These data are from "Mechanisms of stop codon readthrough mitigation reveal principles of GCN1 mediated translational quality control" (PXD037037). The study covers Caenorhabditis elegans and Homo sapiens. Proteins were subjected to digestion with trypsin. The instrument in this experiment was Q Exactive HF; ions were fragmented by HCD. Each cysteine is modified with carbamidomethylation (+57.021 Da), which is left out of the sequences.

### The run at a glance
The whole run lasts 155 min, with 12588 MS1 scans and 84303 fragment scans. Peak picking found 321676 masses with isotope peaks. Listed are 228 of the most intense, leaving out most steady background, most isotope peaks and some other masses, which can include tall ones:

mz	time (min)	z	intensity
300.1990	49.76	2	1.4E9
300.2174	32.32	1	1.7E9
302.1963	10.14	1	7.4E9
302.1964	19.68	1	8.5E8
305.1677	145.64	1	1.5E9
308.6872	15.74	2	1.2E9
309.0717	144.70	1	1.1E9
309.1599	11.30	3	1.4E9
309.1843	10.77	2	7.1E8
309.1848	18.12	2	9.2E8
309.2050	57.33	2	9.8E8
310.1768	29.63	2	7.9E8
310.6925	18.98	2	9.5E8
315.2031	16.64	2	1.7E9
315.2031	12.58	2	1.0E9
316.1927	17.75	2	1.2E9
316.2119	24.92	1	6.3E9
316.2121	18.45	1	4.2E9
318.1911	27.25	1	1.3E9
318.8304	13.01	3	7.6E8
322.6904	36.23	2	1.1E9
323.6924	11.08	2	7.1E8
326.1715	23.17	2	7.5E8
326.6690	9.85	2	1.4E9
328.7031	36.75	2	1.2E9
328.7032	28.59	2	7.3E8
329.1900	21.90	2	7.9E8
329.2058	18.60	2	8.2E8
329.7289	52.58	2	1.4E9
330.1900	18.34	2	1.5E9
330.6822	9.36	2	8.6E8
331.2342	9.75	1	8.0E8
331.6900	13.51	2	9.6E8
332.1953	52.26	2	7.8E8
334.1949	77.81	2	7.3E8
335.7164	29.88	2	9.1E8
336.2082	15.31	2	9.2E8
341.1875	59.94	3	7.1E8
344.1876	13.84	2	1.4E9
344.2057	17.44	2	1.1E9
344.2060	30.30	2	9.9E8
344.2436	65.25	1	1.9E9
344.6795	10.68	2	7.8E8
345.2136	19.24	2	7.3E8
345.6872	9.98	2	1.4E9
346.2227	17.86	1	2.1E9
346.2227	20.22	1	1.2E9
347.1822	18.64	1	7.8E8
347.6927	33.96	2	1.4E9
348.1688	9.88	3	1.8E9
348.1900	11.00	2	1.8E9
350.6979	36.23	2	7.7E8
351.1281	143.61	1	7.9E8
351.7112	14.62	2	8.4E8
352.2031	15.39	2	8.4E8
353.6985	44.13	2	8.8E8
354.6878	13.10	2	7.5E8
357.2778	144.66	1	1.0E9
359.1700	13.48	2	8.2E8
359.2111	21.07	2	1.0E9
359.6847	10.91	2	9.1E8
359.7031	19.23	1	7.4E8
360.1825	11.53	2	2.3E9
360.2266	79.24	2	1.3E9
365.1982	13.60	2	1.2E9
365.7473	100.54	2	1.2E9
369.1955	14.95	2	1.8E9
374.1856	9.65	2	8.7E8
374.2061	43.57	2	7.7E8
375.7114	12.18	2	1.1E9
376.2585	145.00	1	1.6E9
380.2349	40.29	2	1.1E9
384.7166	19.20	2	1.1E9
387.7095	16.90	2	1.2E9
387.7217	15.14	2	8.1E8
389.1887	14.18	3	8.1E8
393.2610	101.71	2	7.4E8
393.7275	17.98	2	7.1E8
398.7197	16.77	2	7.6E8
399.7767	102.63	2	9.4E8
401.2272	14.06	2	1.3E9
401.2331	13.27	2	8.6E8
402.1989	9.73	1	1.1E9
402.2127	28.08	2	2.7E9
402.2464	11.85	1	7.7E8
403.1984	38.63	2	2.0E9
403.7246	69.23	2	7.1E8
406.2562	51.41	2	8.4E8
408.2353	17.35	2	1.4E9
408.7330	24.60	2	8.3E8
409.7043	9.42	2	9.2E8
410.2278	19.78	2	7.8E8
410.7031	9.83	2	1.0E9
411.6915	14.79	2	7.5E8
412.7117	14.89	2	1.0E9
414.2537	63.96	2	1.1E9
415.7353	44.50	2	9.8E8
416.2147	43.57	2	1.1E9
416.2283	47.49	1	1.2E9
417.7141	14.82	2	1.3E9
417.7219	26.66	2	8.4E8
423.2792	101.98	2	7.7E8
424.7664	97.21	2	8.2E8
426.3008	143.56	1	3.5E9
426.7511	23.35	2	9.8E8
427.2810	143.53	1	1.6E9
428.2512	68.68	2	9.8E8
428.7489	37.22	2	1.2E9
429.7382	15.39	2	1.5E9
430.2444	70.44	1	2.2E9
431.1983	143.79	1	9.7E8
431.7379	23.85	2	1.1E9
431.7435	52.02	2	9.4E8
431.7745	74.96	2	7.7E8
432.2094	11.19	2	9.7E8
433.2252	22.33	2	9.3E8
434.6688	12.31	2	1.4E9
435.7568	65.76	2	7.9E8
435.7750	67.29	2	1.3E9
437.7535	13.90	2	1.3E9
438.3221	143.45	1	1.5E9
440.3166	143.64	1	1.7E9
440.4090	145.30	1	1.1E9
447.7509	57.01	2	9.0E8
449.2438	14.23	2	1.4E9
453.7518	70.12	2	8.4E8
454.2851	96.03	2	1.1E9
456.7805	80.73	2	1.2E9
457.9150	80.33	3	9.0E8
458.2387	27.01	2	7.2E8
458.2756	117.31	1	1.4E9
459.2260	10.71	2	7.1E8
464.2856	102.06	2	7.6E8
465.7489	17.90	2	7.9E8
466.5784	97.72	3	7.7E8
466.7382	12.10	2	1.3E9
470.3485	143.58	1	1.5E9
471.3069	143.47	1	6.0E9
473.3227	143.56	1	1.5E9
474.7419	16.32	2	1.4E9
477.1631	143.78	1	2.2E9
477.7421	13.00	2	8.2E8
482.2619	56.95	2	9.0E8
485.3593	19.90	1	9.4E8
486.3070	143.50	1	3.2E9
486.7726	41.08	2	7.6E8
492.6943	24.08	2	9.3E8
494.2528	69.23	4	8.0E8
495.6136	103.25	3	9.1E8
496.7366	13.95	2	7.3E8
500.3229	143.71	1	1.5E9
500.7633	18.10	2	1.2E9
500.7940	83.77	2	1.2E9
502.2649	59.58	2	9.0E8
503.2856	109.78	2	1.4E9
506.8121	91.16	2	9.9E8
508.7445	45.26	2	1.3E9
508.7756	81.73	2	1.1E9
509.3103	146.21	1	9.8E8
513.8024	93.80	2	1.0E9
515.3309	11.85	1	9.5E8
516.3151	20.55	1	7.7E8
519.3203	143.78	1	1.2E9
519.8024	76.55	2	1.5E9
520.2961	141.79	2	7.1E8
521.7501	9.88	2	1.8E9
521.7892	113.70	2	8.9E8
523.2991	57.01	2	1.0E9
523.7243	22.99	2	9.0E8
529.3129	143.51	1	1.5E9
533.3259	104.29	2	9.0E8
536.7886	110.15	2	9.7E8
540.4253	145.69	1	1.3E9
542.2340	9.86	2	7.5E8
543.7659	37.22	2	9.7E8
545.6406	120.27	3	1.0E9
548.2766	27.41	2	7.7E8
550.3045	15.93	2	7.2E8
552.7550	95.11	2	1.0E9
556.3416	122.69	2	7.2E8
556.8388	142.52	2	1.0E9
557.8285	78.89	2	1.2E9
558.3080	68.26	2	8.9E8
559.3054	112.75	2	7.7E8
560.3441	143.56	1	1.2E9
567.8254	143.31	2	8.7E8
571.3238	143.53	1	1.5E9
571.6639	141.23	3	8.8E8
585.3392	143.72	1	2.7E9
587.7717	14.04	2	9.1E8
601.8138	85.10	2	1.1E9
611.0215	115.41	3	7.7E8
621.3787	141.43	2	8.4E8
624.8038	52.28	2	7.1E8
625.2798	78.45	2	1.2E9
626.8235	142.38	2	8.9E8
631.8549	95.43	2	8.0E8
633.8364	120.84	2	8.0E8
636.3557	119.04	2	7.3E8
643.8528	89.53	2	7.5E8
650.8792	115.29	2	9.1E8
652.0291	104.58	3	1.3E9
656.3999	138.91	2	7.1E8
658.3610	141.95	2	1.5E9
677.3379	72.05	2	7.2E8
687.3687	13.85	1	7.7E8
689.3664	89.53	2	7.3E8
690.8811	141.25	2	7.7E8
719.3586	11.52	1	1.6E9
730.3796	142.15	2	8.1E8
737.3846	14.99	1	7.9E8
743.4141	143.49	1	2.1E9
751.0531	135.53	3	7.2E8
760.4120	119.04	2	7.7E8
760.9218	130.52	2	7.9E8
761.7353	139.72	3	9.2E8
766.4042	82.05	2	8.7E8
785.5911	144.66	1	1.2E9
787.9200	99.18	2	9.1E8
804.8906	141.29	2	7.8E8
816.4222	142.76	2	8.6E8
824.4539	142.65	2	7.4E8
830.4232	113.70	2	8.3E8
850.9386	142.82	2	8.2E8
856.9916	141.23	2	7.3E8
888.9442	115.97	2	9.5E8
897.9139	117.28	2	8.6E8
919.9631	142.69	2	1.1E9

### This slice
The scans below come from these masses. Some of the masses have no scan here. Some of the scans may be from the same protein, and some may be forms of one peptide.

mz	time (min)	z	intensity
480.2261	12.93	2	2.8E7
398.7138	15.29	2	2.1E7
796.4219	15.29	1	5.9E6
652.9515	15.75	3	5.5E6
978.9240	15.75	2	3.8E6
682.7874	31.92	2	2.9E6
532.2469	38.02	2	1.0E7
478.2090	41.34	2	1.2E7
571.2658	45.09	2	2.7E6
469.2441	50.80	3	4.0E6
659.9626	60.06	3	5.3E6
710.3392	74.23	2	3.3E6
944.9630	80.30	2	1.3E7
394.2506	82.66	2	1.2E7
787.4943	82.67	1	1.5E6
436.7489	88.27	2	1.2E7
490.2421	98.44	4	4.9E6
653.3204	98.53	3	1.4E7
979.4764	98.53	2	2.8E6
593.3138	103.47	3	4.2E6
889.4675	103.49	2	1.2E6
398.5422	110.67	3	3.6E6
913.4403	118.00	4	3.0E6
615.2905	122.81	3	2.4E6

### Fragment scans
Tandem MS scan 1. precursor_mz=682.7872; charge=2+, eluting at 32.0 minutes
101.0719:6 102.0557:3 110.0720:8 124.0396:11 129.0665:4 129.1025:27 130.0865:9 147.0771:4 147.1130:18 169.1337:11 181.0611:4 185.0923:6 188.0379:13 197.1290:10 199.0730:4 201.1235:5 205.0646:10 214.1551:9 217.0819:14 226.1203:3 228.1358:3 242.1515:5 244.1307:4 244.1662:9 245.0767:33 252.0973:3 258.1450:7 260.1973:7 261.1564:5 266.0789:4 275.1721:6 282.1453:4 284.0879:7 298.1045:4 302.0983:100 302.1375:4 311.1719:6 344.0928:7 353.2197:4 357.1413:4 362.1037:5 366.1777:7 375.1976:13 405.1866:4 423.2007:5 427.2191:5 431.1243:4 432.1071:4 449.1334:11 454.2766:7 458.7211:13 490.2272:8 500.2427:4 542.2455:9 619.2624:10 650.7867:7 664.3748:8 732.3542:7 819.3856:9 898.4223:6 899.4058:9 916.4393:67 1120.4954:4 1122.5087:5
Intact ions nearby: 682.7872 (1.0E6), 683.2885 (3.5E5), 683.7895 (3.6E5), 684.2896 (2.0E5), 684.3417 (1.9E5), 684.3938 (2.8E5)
First choice: DEGM(+15.99)PSLEDNNK
Certainty: 0.99
Competing matches: nothing close
Matched peaks: imm. E at 102.0557 | y1-H2O at 129.1025 | y1-NH3 at 130.0865 | y1 at 147.1130 | int. PS at 185.0923 | int. SL at 201.1235 | int. GM(+15.99) at 205.0646 | a2 at 217.0819 | y2-NH3 at 244.1307 | b2 at 245.0767 | y2 at 261.1564 | b3-H2O at 284.0879 | b3 at 302.0983 | y3 at 375.1976 | int. PSLE at 427.2191 | b4-H2O at 431.1243 | b4 at 449.1334 | y8++ at 458.7211 | y4 at 490.2272 | int. PSLED at 542.2455 | y5 at 619.2624 | p-CH4SO++ at 650.7867 | y6 at 732.3542 | y7 at 819.3856 | y8-H2O at 898.4223 | y8-NH3 at 899.4058 | y8 at 916.4393 | y10 at 1120.4954

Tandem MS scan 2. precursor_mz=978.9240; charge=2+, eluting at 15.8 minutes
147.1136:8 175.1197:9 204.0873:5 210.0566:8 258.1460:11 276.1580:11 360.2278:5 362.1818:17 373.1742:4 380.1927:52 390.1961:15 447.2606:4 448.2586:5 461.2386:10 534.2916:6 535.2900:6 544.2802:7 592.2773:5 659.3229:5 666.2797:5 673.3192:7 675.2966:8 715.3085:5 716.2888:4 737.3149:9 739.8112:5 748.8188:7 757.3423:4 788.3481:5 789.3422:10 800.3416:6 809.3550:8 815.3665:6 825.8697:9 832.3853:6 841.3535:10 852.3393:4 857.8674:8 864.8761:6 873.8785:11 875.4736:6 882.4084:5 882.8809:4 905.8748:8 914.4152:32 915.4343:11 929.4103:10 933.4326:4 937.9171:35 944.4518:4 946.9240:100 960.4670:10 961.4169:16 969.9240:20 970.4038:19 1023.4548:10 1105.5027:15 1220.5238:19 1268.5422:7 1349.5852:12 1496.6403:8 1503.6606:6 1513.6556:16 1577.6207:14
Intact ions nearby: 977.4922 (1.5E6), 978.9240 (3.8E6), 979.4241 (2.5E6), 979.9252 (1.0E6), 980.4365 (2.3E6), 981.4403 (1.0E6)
First choice: ELHPDRNQDDEM(+15.99)ANEK
Certainty: 0.99
Competing matches: nothing close
Matched peaks: y1 at 147.1136 | y2-H2O at 258.1460 | y2 at 276.1580 | b3-H2O at 362.1818 | y3-NH3 at 373.1742 | b3 at 380.1927 | y3 at 390.1961 | y4 at 461.2386 | y5-CH4SO at 544.2802 | b5 at 592.2773 | b11-H2O++ at 666.2797 | y6-CH4SO at 673.3192 | b11++ at 675.2966 | y6 at 737.3149 | b12-H2O++ at 739.8112 | b12++ at 748.8188 | y7-CH4SO at 788.3481 | y13++ at 789.3422 | y14-CH4SO++ at 825.8697 | b14++ at 841.3535 | y7 at 852.3393 | y14++ at 857.8674 | y15-CH4SO++ at 882.4084 | b15++ at 905.8748 | y15++ at 914.4152 | p-CH4SO++ at 946.9240 | p-H2O++ at 969.9240 | p-NH3++ at 970.4038 | b9 at 1105.5027 | b10 at 1220.5238 | b11 at 1349.5852 | b12 at 1496.6403 | b13-CH4SO at 1503.6606 | y13-CH4SO at 1513.6556 | y13 at 1577.6207

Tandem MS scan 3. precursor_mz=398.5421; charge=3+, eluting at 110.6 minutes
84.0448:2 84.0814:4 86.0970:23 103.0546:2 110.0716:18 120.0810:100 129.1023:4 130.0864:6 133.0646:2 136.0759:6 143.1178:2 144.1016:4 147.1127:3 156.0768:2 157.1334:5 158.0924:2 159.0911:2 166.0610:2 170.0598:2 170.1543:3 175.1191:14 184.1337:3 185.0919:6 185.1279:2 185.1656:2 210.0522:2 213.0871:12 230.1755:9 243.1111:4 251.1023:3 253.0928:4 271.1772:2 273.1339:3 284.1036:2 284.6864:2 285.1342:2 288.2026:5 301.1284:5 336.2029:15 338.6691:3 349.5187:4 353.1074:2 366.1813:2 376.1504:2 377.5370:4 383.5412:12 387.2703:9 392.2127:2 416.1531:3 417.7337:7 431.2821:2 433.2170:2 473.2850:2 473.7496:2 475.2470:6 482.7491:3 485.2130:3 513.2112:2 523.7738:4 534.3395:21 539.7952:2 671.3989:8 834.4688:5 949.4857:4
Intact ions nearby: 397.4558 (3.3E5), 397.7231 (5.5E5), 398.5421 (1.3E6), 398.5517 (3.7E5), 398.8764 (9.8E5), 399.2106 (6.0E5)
First choice: FPDYHFVIR
Certainty: 0.99
Competing matches: nothing close
Matched peaks: imm. L/I at 86.0970 | imm. H at 110.0716 | imm. F at 120.0810 | imm. Y at 136.0759 | y1-NH3 at 158.0924 | y1 at 175.1191 | int. PD-CO at 185.0919 | int. PD at 213.0871 | y2-NH3 at 271.1772 | int. YH-CO at 273.1339 | int. HF at 285.1342 | y2 at 288.2026 | int. YH at 301.1284 | y5++ at 336.2029 | y8+++ at 349.5187 | int. PDY at 376.1504 | y3 at 387.2703 | int. DYH at 416.1531 | y6++ at 417.7337 | y7++ at 475.2470 | int. PDYH at 513.2112 | y8++ at 523.7738 | y4 at 534.3395 | y5 at 671.3989 | y6 at 834.4688 | y7 at 949.4857

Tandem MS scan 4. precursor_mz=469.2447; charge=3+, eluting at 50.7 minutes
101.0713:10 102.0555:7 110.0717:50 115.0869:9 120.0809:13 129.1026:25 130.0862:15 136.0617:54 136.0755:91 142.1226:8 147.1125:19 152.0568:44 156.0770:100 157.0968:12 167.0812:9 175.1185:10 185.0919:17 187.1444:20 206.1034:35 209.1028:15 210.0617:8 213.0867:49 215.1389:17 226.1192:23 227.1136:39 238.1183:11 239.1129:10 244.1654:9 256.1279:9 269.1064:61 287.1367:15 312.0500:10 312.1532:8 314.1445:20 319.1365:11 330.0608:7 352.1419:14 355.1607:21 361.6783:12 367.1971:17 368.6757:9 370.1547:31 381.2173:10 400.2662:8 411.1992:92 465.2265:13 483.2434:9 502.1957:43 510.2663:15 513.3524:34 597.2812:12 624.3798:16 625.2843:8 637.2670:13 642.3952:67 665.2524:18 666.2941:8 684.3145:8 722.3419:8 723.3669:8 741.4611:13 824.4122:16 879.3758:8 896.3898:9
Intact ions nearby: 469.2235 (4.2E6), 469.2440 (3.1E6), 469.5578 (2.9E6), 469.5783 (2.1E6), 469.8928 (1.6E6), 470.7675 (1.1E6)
First choice: PQEM(+15.99)YVEIRPK
Certainty: 0.99
Competing matches: nothing close
Matched peaks: imm. Q at 101.0713 | imm. E at 102.0555 | y1-H2O at 129.1026 | y1-NH3 at 130.0862 | imm. Y at 136.0755 | y1 at 147.1125 | b2 at 226.1192 | y2 at 244.1654 | b3 at 355.1607 | y3 at 400.2662 | b4 at 502.1957 | y4 at 513.3524 | y5-H2O at 624.3798 | y5 at 642.3952 | y6 at 741.4611

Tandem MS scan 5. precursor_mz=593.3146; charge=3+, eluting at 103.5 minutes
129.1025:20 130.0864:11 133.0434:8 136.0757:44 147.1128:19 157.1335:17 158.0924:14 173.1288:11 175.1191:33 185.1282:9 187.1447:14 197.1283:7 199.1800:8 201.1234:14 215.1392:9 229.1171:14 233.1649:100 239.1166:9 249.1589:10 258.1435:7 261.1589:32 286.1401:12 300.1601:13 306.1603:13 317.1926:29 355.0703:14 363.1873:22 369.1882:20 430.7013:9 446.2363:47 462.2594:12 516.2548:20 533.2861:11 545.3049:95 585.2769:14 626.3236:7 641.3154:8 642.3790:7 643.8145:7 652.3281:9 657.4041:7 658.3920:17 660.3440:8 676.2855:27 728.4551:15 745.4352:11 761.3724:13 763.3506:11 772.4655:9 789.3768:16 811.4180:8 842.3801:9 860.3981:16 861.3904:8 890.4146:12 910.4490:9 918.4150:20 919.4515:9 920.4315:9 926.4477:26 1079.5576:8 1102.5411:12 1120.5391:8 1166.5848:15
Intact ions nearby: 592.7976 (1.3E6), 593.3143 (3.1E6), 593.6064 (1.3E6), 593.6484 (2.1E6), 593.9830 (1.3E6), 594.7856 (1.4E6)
First choice: LFITHSGYNSIVEAAR
Certainty: 0.99
Competing matches: nothing close
Matched peaks: imm. Y at 136.0757 | y1-NH3 at 158.0924 | int. SI-CO at 173.1288 | y1 at 175.1191 | int. IT-CO at 187.1447 | int. IT-H2O at 197.1283 | int. SI at 201.1234 | int. IT at 215.1392 | int. VE at 229.1171 | a2 at 233.1649 | int. TH at 239.1166 | b2 at 261.1589 | y3 at 317.1926 | y4 at 446.2363 | y5 at 545.3049 | y12-NH3++ at 643.8145 | y12++ at 652.3281 | y6 at 658.3920 | y7 at 745.4352 | b8 at 919.4515 | y10 at 1079.5576 | b10-H2O at 1102.5411 | b10 at 1120.5391 | y11 at 1166.5848

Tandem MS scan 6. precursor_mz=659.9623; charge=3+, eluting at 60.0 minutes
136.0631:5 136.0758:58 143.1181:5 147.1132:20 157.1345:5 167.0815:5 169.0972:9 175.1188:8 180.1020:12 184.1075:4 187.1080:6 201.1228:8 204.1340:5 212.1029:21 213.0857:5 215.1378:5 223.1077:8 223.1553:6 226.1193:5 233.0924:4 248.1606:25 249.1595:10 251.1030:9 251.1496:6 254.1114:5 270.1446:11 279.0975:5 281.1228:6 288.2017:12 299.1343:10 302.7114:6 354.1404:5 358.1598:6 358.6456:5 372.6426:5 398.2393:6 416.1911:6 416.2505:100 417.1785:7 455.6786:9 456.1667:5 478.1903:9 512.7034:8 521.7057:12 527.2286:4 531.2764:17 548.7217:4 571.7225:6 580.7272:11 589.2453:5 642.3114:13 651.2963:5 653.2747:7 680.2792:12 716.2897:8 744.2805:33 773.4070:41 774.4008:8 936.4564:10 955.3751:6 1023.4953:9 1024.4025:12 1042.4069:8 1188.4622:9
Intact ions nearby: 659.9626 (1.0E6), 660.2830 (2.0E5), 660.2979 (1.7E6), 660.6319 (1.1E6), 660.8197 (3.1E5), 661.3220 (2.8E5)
First choice: LM(+15.99)EHGCPNSYIEDPATK
Certainty: 0.99
Competing matches: nothing close
Matched peaks: imm. Y at 136.0758 | y1 at 147.1132 | int. PA at 169.0972 | int. PN-CO at 184.1075 | int. PN at 212.1029 | int. DP at 213.0857 | int. SY-CO at 223.1077 | int. SY-H2O at 233.0924 | y2 at 248.1606 | int. SY at 251.1030 | int. PAT at 270.1446 | int. PNS-H2O at 281.1228 | int. PNS at 299.1343 | int. IED at 358.1598 | b6++ at 372.6426 | y4-H2O at 398.2393 | y4 at 416.2505 | b8++ at 478.1903 | b9-H2O++ at 512.7034 | b9++ at 521.7057 | b4 at 527.2286 | y5 at 531.2764 | y6-H2O at 642.3114 | b6-CH4SO at 680.2792 | a6 at 716.2897 | b6 at 744.2805 | y7 at 773.4070 | y8 at 936.4564 | b8 at 955.3751 | y9 at 1023.4953 | b9-H2O at 1024.4025 | b9 at 1042.4069

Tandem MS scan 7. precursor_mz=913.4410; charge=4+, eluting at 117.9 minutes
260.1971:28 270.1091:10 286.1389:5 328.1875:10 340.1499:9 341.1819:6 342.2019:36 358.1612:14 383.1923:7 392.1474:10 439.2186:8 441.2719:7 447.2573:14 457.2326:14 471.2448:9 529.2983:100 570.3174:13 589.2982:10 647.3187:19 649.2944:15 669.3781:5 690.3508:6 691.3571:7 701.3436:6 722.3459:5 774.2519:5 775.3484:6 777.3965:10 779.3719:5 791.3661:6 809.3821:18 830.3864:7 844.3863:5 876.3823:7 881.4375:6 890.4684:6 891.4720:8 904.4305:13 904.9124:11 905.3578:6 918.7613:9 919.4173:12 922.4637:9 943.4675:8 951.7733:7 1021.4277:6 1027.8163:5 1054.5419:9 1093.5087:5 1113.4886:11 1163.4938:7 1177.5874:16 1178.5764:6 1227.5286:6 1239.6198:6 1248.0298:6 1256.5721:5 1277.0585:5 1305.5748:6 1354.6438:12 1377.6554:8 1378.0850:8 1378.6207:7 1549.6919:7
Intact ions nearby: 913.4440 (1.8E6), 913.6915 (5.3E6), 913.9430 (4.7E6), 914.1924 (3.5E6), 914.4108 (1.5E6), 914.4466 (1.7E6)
First choice: VLEVEVEVGADNGHQQIFHGEGEPHIEGDPGDLK
Certainty: 0.90
Competing matches: nothing close
Matched peaks: y2 at 260.1971 | int. GDP at 270.1091 | int. EVG at 286.1389 | int. VEV at 328.1875 | int. EVE-H2O at 340.1499 | b3 at 342.2019 | int. EVE at 358.1612 | int. PGDL at 383.1923 | b4 at 441.2719 | int. EVEV at 457.2326 | int. LEVE at 471.2448 | y5 at 529.2983 | b5 at 570.3174 | y11++ at 589.2982 | int. PHIEGD at 649.2944 | b6 at 669.3781 | y7 at 701.3436 | y15++ at 775.3484 | y8 at 830.3864 | b16-NH3++ at 844.3863 | y26+++ at 918.7613 | y9 at 943.4675 | y27+++ at 951.7733 | y29+++ at 1027.8163 | y20-NH3++ at 1093.5087 | y11 at 1177.5874 | b25++ at 1354.6438 | y26++ at 1377.6554 | y15 at 1549.6919

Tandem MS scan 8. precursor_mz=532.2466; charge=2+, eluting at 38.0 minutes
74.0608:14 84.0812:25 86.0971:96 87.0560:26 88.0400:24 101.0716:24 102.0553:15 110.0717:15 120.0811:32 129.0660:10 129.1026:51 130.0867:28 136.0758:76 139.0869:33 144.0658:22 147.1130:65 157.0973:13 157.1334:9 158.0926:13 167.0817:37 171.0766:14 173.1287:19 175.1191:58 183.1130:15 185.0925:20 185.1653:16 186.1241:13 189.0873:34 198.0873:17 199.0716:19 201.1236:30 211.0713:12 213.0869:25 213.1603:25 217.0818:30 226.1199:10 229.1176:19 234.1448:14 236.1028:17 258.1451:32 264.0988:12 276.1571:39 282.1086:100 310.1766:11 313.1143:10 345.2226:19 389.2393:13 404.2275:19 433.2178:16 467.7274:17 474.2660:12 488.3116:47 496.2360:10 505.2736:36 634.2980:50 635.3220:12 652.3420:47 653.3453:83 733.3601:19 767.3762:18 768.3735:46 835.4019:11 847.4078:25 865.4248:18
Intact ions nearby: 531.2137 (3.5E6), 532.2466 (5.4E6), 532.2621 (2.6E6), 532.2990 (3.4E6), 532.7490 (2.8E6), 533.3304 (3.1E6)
First choice: DTNVCEGIR
Certainty: 0.99
Competing matches: nothing close
Matched peaks: imm. T at 74.0608 | imm. L/I at 86.0971 | imm. N at 87.0560 | a1 at 88.0400 | imm. E at 102.0553 | y1-NH3 at 158.0926 | y1 at 175.1191 | a2 at 189.0873 | b2-H2O at 199.0716 | b2 at 217.0818 | b3-H2O at 313.1143 | y3 at 345.2226 | y4 at 474.2660 | y5 at 634.2980 | y6 at 733.3601 | y7 at 847.4078

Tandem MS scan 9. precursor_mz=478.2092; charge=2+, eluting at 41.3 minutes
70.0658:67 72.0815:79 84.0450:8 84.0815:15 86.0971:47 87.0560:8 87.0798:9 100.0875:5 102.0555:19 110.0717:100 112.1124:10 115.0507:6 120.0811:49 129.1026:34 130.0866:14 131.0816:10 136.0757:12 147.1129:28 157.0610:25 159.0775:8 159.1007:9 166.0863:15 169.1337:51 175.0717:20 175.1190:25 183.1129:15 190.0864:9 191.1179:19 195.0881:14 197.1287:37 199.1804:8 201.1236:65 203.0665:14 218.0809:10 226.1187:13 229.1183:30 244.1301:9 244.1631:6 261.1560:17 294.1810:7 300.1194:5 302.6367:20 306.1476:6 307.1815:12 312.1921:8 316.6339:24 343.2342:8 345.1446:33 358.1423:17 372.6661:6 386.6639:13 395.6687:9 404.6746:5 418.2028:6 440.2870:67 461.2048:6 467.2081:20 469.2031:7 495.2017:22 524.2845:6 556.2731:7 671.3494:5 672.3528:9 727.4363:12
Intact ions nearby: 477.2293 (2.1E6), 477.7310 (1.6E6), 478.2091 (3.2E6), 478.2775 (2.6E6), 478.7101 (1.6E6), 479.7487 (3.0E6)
First choice: no confident match

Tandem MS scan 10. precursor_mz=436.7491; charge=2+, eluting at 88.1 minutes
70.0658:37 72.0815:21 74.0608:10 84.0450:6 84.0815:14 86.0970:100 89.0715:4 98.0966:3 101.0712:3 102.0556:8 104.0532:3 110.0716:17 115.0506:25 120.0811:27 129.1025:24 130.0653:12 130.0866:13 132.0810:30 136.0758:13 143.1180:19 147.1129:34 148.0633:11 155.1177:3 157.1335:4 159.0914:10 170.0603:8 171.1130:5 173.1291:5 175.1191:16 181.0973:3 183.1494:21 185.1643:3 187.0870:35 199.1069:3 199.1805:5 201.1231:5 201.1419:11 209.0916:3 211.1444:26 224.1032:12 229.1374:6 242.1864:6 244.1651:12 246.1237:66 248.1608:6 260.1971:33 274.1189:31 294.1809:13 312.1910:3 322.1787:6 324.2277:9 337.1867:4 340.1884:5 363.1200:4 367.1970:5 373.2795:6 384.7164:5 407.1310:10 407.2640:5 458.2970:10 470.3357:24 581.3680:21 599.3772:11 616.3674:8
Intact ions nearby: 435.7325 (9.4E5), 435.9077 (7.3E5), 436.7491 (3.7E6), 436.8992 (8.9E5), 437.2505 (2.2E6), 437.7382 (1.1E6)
First choice: SWEPILK
Certainty: 0.50
Competing matches: LCEPILK (confidence 0.45)
Different peptides fit this precursor.
Matched peaks (first sequence): imm. P at 70.0658 | imm. E-H2O at 84.0450 | imm. K-NH3 at 84.0815 | imm. L/I at 86.0970 | imm. E at 102.0556 | y1-H2O at 129.1025 | y1-NH3 at 130.0866 | y1 at 147.1129 | imm. W at 159.0914 | int. PI-CO at 183.1494 | int. PI at 211.1444 | y2-H2O at 242.1864 | a2 at 246.1237 | y2 at 260.1971 | b2 at 274.1189 | int. EPI-H2O at 322.1787 | int. PIL at 324.2277 | int. EPI at 340.1884 | y3 at 373.2795 | y6-NH3++ at 384.7164 | y4 at 470.3357 | y5-H2O at 581.3680 | y5 at 599.3772

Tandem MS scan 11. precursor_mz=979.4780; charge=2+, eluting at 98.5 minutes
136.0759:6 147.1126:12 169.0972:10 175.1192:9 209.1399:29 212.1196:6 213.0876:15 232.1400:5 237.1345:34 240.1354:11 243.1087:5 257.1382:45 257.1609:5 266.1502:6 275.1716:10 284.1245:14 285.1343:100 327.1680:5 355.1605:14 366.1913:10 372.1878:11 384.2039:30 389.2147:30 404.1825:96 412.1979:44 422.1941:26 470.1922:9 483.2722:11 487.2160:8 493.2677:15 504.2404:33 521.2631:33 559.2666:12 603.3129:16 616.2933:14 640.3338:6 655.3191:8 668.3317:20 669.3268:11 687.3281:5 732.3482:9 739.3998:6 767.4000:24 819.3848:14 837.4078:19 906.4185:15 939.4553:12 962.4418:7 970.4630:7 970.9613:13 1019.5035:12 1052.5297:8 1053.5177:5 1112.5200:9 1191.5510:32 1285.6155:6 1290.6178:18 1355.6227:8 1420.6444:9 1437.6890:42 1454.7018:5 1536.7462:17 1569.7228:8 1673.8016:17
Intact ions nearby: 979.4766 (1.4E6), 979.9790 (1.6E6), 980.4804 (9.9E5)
First choice: HFHVFVGDLSSEVDNQK
Certainty: 0.99
Competing matches: nothing close
Matched peaks: y1 at 147.1126 | int. HV-CO at 209.1399 | int. HV at 237.1345 | int. NQ at 243.1087 | a2 at 257.1382 | y2-H2O at 257.1609 | y2 at 275.1716 | b2 at 285.1343 | y3-NH3 at 372.1878 | int. FHV at 384.2039 | y3 at 389.2147 | b3-H2O at 404.1825 | b3 at 422.1941 | int. HVFV at 483.2722 | y4-NH3 at 487.2160 | a4 at 493.2677 | y4 at 504.2404 | b4 at 521.2631 | y5 at 603.3129 | a5 at 640.3338 | b5 at 668.3317 | y6 at 732.3482 | a6 at 739.3998 | b6 at 767.4000 | y7 at 819.3848 | y15++ at 837.4078 | y8 at 906.4185 | b8 at 939.4553 | p-H2O++ at 970.4630 | p-NH3++ at 970.9613 | y9 at 1019.5035 | b9 at 1052.5297 | y11 at 1191.5510 | y12 at 1290.6178 | b12 at 1355.6227 | y13-NH3 at 1420.6444 | y13 at 1437.6890 | b13 at 1454.7018 | y14 at 1536.7462 | b14 at 1569.7228 | y15 at 1673.8016

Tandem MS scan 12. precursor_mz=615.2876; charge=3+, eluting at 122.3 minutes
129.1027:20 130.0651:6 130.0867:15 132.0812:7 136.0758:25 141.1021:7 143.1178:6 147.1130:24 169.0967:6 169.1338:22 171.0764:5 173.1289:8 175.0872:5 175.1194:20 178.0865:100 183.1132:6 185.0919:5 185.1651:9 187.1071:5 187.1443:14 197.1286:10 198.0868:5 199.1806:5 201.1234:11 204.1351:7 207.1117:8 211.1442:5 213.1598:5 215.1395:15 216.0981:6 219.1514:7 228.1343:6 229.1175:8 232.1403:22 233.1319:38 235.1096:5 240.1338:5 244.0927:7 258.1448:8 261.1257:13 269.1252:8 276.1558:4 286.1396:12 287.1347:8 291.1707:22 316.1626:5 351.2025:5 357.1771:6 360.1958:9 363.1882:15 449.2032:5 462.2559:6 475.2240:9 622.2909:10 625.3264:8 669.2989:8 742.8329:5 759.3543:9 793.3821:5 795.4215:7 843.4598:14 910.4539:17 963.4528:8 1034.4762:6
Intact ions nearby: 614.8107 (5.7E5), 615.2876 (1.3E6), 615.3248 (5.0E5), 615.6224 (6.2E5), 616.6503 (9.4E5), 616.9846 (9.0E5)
First choice: M(+15.99)IVFSTDAGFHFAGDGR
Certainty: 0.99
Competing matches: nothing close
Matched peaks: y1 at 175.1194 | b2-CH4SO at 197.1286 | y2 at 232.1403 | a2 at 233.1319 | int. DAG at 244.0927 | b2 at 261.1257 | b3 at 360.1958 | y5 at 475.2240 | y6 at 622.2909 | y13++ at 669.2989 | y14++ at 742.8329 | y7 at 759.3543 | y9 at 963.4528 | y10 at 1034.4762

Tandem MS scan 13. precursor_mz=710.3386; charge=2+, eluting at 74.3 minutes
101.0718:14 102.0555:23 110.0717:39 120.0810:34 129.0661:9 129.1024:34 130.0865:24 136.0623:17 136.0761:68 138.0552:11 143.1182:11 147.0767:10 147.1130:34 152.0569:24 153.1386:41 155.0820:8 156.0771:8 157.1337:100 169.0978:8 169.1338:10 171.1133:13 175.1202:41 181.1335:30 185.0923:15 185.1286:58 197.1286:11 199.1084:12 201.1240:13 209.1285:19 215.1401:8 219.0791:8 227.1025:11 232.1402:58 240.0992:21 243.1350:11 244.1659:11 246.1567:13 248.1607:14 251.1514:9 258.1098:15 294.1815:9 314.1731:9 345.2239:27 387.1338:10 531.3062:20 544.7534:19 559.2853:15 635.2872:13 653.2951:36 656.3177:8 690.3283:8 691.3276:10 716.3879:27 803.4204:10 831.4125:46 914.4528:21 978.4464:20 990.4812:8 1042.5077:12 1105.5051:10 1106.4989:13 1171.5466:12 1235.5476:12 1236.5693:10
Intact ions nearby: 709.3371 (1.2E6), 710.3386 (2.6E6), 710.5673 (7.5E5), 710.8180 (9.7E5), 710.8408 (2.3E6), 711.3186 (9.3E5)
First choice: AIEQM(+15.99)N(+0.98)GQWLGR
Certainty: 0.99
Competing matches: nothing close
Matched peaks: imm. Q at 101.0718 | imm. E at 102.0555 | a2 at 157.1337 | y1 at 175.1202 | b2 at 185.1286 | y2 at 232.1402 | b3 at 314.1731 | y3 at 345.2239 | y4 at 531.3062 | y6 at 716.3879 | y7 at 831.4125 | y8-CH4SO at 914.4528 | y8 at 978.4464 | y9-CH4SO at 1042.5077 | y9 at 1106.4989 | y10-CH4SO at 1171.5466 | y10 at 1235.5476

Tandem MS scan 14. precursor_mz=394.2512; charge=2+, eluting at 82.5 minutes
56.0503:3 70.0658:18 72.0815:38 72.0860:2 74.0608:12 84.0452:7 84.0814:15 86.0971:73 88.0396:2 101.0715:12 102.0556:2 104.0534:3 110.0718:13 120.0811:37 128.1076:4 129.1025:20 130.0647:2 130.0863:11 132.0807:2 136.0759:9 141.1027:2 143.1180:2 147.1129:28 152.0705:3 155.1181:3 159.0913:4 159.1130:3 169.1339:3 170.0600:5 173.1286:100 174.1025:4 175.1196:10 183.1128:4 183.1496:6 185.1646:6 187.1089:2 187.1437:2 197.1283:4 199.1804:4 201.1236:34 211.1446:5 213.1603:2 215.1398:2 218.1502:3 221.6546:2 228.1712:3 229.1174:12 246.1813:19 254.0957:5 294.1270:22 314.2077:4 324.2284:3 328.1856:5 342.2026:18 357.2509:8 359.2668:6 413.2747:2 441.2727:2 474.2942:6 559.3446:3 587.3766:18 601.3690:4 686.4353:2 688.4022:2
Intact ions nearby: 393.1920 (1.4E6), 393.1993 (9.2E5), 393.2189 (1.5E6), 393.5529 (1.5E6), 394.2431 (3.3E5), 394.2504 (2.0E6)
First choice: TVLDIVK
Certainty: 0.98
Competing matches: nothing close
Matched peaks: imm. V at 72.0815 | a1 at 74.0608 | imm. K-NH3 at 84.0814 | imm. L/I at 86.0971 | imm. D at 88.0396 | y1-H2O at 129.1025 | y1-NH3 at 130.0863 | y1 at 147.1129 | a2 at 173.1286 | b2-H2O at 183.1128 | int. VL-CO at 185.1646 | b2 at 201.1236 | int. VL at 213.1603 | y2-H2O at 228.1712 | int. LD at 229.1174 | y2 at 246.1813 | b3 at 314.2077 | int. VLD at 328.1856 | int. LDI at 342.2026 | y3 at 359.2668 | int. VLDI at 441.2727 | y4 at 474.2942 | y5 at 587.3766

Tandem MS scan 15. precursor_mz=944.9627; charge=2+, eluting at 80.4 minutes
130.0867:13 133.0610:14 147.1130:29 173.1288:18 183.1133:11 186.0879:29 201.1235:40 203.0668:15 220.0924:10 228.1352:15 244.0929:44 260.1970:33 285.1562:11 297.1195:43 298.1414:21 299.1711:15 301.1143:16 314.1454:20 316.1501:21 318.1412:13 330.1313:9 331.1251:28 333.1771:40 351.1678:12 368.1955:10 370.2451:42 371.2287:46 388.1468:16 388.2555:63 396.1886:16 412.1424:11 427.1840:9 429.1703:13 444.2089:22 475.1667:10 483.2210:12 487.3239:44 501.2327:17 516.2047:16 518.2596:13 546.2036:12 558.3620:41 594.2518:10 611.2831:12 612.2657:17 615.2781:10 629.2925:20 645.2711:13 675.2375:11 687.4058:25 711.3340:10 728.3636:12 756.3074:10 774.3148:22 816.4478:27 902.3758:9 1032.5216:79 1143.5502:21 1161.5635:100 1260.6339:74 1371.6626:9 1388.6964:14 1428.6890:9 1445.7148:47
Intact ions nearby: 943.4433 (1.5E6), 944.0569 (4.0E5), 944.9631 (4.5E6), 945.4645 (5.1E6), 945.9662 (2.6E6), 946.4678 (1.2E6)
First choice: LSDQGQVESEEEAVQIK
Certainty: 0.99
Competing matches: nothing close
Matched peaks: y1-NH3 at 130.0867 | y1 at 147.1130 | a2 at 173.1288 | b2-H2O at 183.1133 | int. QG at 186.0879 | b2 at 201.1235 | int. SD at 203.0668 | int. QV at 228.1352 | int. DQ at 244.0929 | y2 at 260.1970 | int. GQV at 285.1562 | b3-H2O at 298.1414 | int. AVQ at 299.1711 | int. DQG at 301.1143 | int. QGQ at 314.1454 | b3 at 316.1501 | int. EEA at 330.1313 | int. SDQ at 331.1251 | y3-H2O at 370.2451 | y3-NH3 at 371.2287 | int. SDQG at 388.1468 | y3 at 388.2555 | b4-NH3 at 427.1840 | int. DQGQ at 429.1703 | b4 at 444.2089 | int. ESEE at 475.1667 | b5-H2O at 483.2210 | y4 at 487.3239 | b5 at 501.2327 | y5 at 558.3620 | b6-H2O at 611.2831 | b6-NH3 at 612.2657 | b6 at 629.2925 | y6 at 687.4058 | b7-NH3 at 711.3340 | b7 at 728.3636 | y7 at 816.4478 | y9 at 1032.5216 | y10-H2O at 1143.5502 | y10 at 1161.5635 | y11 at 1260.6339 | y12-NH3 at 1371.6626 | y12 at 1388.6964 | y13-NH3 at 1428.6890 | y13 at 1445.7148

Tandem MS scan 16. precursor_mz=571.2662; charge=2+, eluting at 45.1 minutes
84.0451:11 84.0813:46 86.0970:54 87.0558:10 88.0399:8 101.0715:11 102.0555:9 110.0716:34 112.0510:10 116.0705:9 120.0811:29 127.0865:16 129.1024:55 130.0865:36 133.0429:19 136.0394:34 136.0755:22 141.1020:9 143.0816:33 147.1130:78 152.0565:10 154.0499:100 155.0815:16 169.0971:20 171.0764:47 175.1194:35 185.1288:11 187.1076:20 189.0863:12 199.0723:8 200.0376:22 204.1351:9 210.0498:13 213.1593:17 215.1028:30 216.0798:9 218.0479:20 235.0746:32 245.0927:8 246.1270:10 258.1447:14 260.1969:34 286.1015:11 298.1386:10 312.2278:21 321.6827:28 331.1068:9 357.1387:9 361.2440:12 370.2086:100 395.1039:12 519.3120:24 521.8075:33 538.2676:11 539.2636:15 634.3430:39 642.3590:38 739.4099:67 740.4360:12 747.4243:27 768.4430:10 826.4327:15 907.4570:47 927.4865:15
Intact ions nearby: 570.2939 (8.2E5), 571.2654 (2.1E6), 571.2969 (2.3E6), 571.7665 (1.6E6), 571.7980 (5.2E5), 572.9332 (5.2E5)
First choice: SM(+15.99)CLDGTTLK
Certainty: 0.99
Competing matches: nothing close
Matched peaks: imm. K-NH3 at 84.0813 | imm. L/I at 86.0970 | imm. D at 88.0399 | y1-H2O at 129.1024 | y1-NH3 at 130.0865 | imm. C(cam) at 133.0429 | y1 at 147.1130 | b2-CH4SO at 171.0764 | b2 at 235.0746 | y2 at 260.1969 | b3-CH4SO at 331.1068 | y3 at 361.2440 | b3 at 395.1039 | y5 at 519.3120 | p-CH4SO++ at 539.2636 | y6 at 634.3430 | y7 at 747.4243 | y8 at 907.4570

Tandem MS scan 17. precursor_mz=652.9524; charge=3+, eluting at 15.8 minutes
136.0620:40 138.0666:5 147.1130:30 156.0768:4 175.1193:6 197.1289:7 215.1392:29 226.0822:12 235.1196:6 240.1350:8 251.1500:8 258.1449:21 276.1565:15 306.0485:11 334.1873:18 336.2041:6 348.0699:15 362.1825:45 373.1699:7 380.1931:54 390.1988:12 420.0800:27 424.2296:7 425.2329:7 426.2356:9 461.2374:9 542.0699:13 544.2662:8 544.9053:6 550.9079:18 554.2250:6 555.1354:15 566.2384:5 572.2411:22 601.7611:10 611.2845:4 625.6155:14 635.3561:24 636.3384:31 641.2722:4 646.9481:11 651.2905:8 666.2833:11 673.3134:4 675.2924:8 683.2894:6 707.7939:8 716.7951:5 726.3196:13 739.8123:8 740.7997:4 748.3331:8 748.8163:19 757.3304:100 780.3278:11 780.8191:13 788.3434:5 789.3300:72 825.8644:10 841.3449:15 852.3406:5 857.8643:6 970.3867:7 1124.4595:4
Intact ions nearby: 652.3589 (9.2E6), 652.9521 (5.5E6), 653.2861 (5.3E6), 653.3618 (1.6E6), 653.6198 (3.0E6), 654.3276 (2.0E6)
The same neutral mass as scan 2, in a different charge state and at about the same time. Shared peaks include that scan's b14++, y1, y2, y3, y4, y7, y13++ and y14++.
First choice: ELHPDRNQDDEM(+15.99)ANEK
Certainty: 0.99
Competing matches: nothing close
Matched peaks: y1 at 147.1130 | a2 at 215.1392 | int. HP at 235.1196 | int. LH at 251.1500 | y2-H2O at 258.1449 | y2 at 276.1565 | b3-H2O at 362.1825 | y3-NH3 at 373.1699 | b3 at 380.1931 | y3 at 390.1988 | y4 at 461.2374 | y14+++ at 572.2411 | b10-H2O++ at 601.7611 | p-H2O+++ at 646.9481 | y11-CH4SO++ at 651.2905 | b11-H2O++ at 666.2833 | y6-CH4SO at 673.3134 | b11++ at 675.2924 | y11++ at 683.2894 | int. PDRNQD at 726.3196 | b12-H2O++ at 739.8123 | y12++ at 740.7997 | b12++ at 748.8163 | y13-CH4SO++ at 757.3304 | y13-H2O++ at 780.3278 | y13-NH3++ at 780.8191 | y7-CH4SO at 788.3434 | y13++ at 789.3300 | y14-CH4SO++ at 825.8644 | b14++ at 841.3449 | y7 at 852.3406 | y14++ at 857.8643

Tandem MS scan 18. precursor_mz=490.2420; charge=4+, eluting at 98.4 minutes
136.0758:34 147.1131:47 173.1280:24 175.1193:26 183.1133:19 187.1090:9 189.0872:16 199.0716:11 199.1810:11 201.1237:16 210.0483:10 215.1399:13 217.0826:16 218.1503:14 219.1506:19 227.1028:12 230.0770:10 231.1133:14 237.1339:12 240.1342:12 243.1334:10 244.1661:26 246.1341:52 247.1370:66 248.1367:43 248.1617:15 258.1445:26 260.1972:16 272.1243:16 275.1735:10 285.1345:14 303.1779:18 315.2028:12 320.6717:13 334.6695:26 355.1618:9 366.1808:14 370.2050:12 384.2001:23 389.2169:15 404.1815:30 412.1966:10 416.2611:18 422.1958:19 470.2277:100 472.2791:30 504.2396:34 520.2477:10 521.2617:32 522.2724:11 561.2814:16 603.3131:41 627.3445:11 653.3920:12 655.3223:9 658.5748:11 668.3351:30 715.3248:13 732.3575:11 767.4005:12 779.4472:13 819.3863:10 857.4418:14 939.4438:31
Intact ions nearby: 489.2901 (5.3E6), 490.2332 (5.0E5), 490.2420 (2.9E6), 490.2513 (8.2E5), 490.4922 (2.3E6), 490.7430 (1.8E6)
Same neutral mass as scan 11, in a different charge state and at about the same time. Shared peaks include that scan's b8, y1, y2, y3, y4, y5, y6 and y7.
First choice: HFHVFVGDLSSEVDNQK
Certainty: 0.99
Competing matches: nothing close
Matched peaks: y1 at 147.1131 | int. LS-CO at 173.1280 | int. LS-H2O at 183.1133 | int. SE-CO at 189.0872 | int. SE-H2O at 199.0716 | int. LS at 201.1237 | int. SE at 217.0826 | int. DN at 230.0770 | int. HV at 237.1339 | y2-NH3 at 258.1445 | int. VGD at 272.1243 | y2 at 275.1735 | b2 at 285.1345 | b5++ at 334.6695 | b6++ at 384.2001 | y3 at 389.2169 | b3-H2O at 404.1815 | b3 at 422.1958 | b8++ at 470.2277 | y4 at 504.2396 | b4 at 521.2617 | b10-H2O++ at 561.2814 | y5 at 603.3131 | b5 at 668.3351 | y6-NH3 at 715.3248 | y6 at 732.3575 | b6 at 767.4005 | y7 at 819.3863 | b8 at 939.4438

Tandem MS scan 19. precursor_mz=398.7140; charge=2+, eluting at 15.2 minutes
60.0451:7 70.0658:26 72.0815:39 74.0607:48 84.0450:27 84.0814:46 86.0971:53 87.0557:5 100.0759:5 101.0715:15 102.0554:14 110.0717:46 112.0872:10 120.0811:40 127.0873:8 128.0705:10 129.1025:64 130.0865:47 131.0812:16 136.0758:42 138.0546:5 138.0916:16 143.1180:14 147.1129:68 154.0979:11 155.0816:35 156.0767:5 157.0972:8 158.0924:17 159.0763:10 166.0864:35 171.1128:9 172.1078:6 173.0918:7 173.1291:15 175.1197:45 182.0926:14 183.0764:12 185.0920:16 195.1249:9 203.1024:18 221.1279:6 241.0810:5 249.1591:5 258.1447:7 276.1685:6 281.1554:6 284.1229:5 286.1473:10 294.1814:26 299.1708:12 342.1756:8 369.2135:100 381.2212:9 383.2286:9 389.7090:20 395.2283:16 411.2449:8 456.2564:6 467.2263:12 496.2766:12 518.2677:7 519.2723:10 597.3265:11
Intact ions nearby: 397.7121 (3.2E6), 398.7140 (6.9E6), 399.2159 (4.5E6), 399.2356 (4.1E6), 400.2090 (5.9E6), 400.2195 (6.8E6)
First choice: QATTTFK
Certainty: 0.99
Competing matches: nothing close
Matched peaks: imm. T at 74.0607 | imm. Q-NH3 at 84.0450 | imm. K-NH3 at 84.0814 | a1 at 101.0715 | imm. F at 120.0811 | y1-H2O at 129.1025 | y1-NH3 at 130.0865 | y1 at 147.1129 | a2 at 172.1078 | b2-H2O at 182.0926 | b2-NH3 at 183.0764 | y2-H2O at 276.1685 | b3-NH3 at 284.1229 | y2 at 294.1814 | p-H2O++ at 389.7090 | y3 at 395.2283 | y4 at 496.2766 | y5 at 597.3265

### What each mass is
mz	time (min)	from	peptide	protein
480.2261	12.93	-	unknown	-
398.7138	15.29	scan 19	QATTTFK	pat-3
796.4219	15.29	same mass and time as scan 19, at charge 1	QATTTFK	pat-3
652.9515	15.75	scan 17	ELHPDRNQDDEM(+15.99)ANEK	dnj-20
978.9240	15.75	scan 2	ELHPDRNQDDEM(+15.99)ANEK	dnj-20
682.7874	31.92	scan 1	DEGM(+15.99)PSLEDNNK	dnj-20
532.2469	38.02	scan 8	DTNVCEGIR	pat-3
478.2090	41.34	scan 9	unknown	-
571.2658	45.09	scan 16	SM(+15.99)CLDGTTLK	pat-3
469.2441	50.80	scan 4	PQEM(+15.99)YVEIRPK	pat-3
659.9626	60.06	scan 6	LM(+15.99)EHGCPNSYIEDPATK	pat-3
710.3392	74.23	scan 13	AIEQM(+15.99)N(+0.98)GQWLGR	tiar-1
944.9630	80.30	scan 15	LSDQGQVESEEEAVQIK	pat-3
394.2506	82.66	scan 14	TVLDIVK	ugt-46
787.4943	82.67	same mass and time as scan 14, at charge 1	TVLDIVK	ugt-46
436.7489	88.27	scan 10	SWEPILK (uncertain)	Conserved plasma membrane protein (Q20713), if the peptide is right
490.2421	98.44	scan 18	HFHVFVGDLSSEVDNQK	tiar-1
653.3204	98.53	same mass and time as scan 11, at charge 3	HFHVFVGDLSSEVDNQK	tiar-1
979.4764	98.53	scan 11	HFHVFVGDLSSEVDNQK	tiar-1
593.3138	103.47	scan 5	LFITHSGYNSIVEAAR	ugt-46
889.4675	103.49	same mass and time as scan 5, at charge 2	LFITHSGYNSIVEAAR	ugt-46
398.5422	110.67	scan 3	FPDYHFVIR	ugt-46
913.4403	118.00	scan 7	VLEVEVEVGADNGHQQIFHGEGEPHIEGDPGDLK	dnj-20
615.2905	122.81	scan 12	M(+15.99)IVFSTDAGFHFAGDGR	pat-3

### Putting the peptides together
- Scans 1, 2, 7 and 17: 3 peptides of DnaJ homolog dnj-20 (dnj-20, Q8MPX3). These scans cover residues 50-65, 206-239 and 302-313 of its 355 residues.
- Scans 3, 5 and 14: 3 peptides of Putative UDP-glucuronosyltransferase ugt-46 (ugt-46, Q10941). These scans cover residues 315-321, 323-331 and 368-383 of its 531 residues.
- Scans 4, 6, 8, 12, 15, 16 and 19: 7 peptides of Integrin beta pat-3 (pat-3, Q27874). These scans cover residues 83-99, 108-135, 281-297, 411-429 and 794-800 of its 809 residues.
- Scans 11, 13 and 18: 2 peptides of Cytotoxic granule-associated RNA binding protein tiar-1 (tiar-1, Q95QV8). These scans cover residues 134-150 and 192-203 of its 408 residues.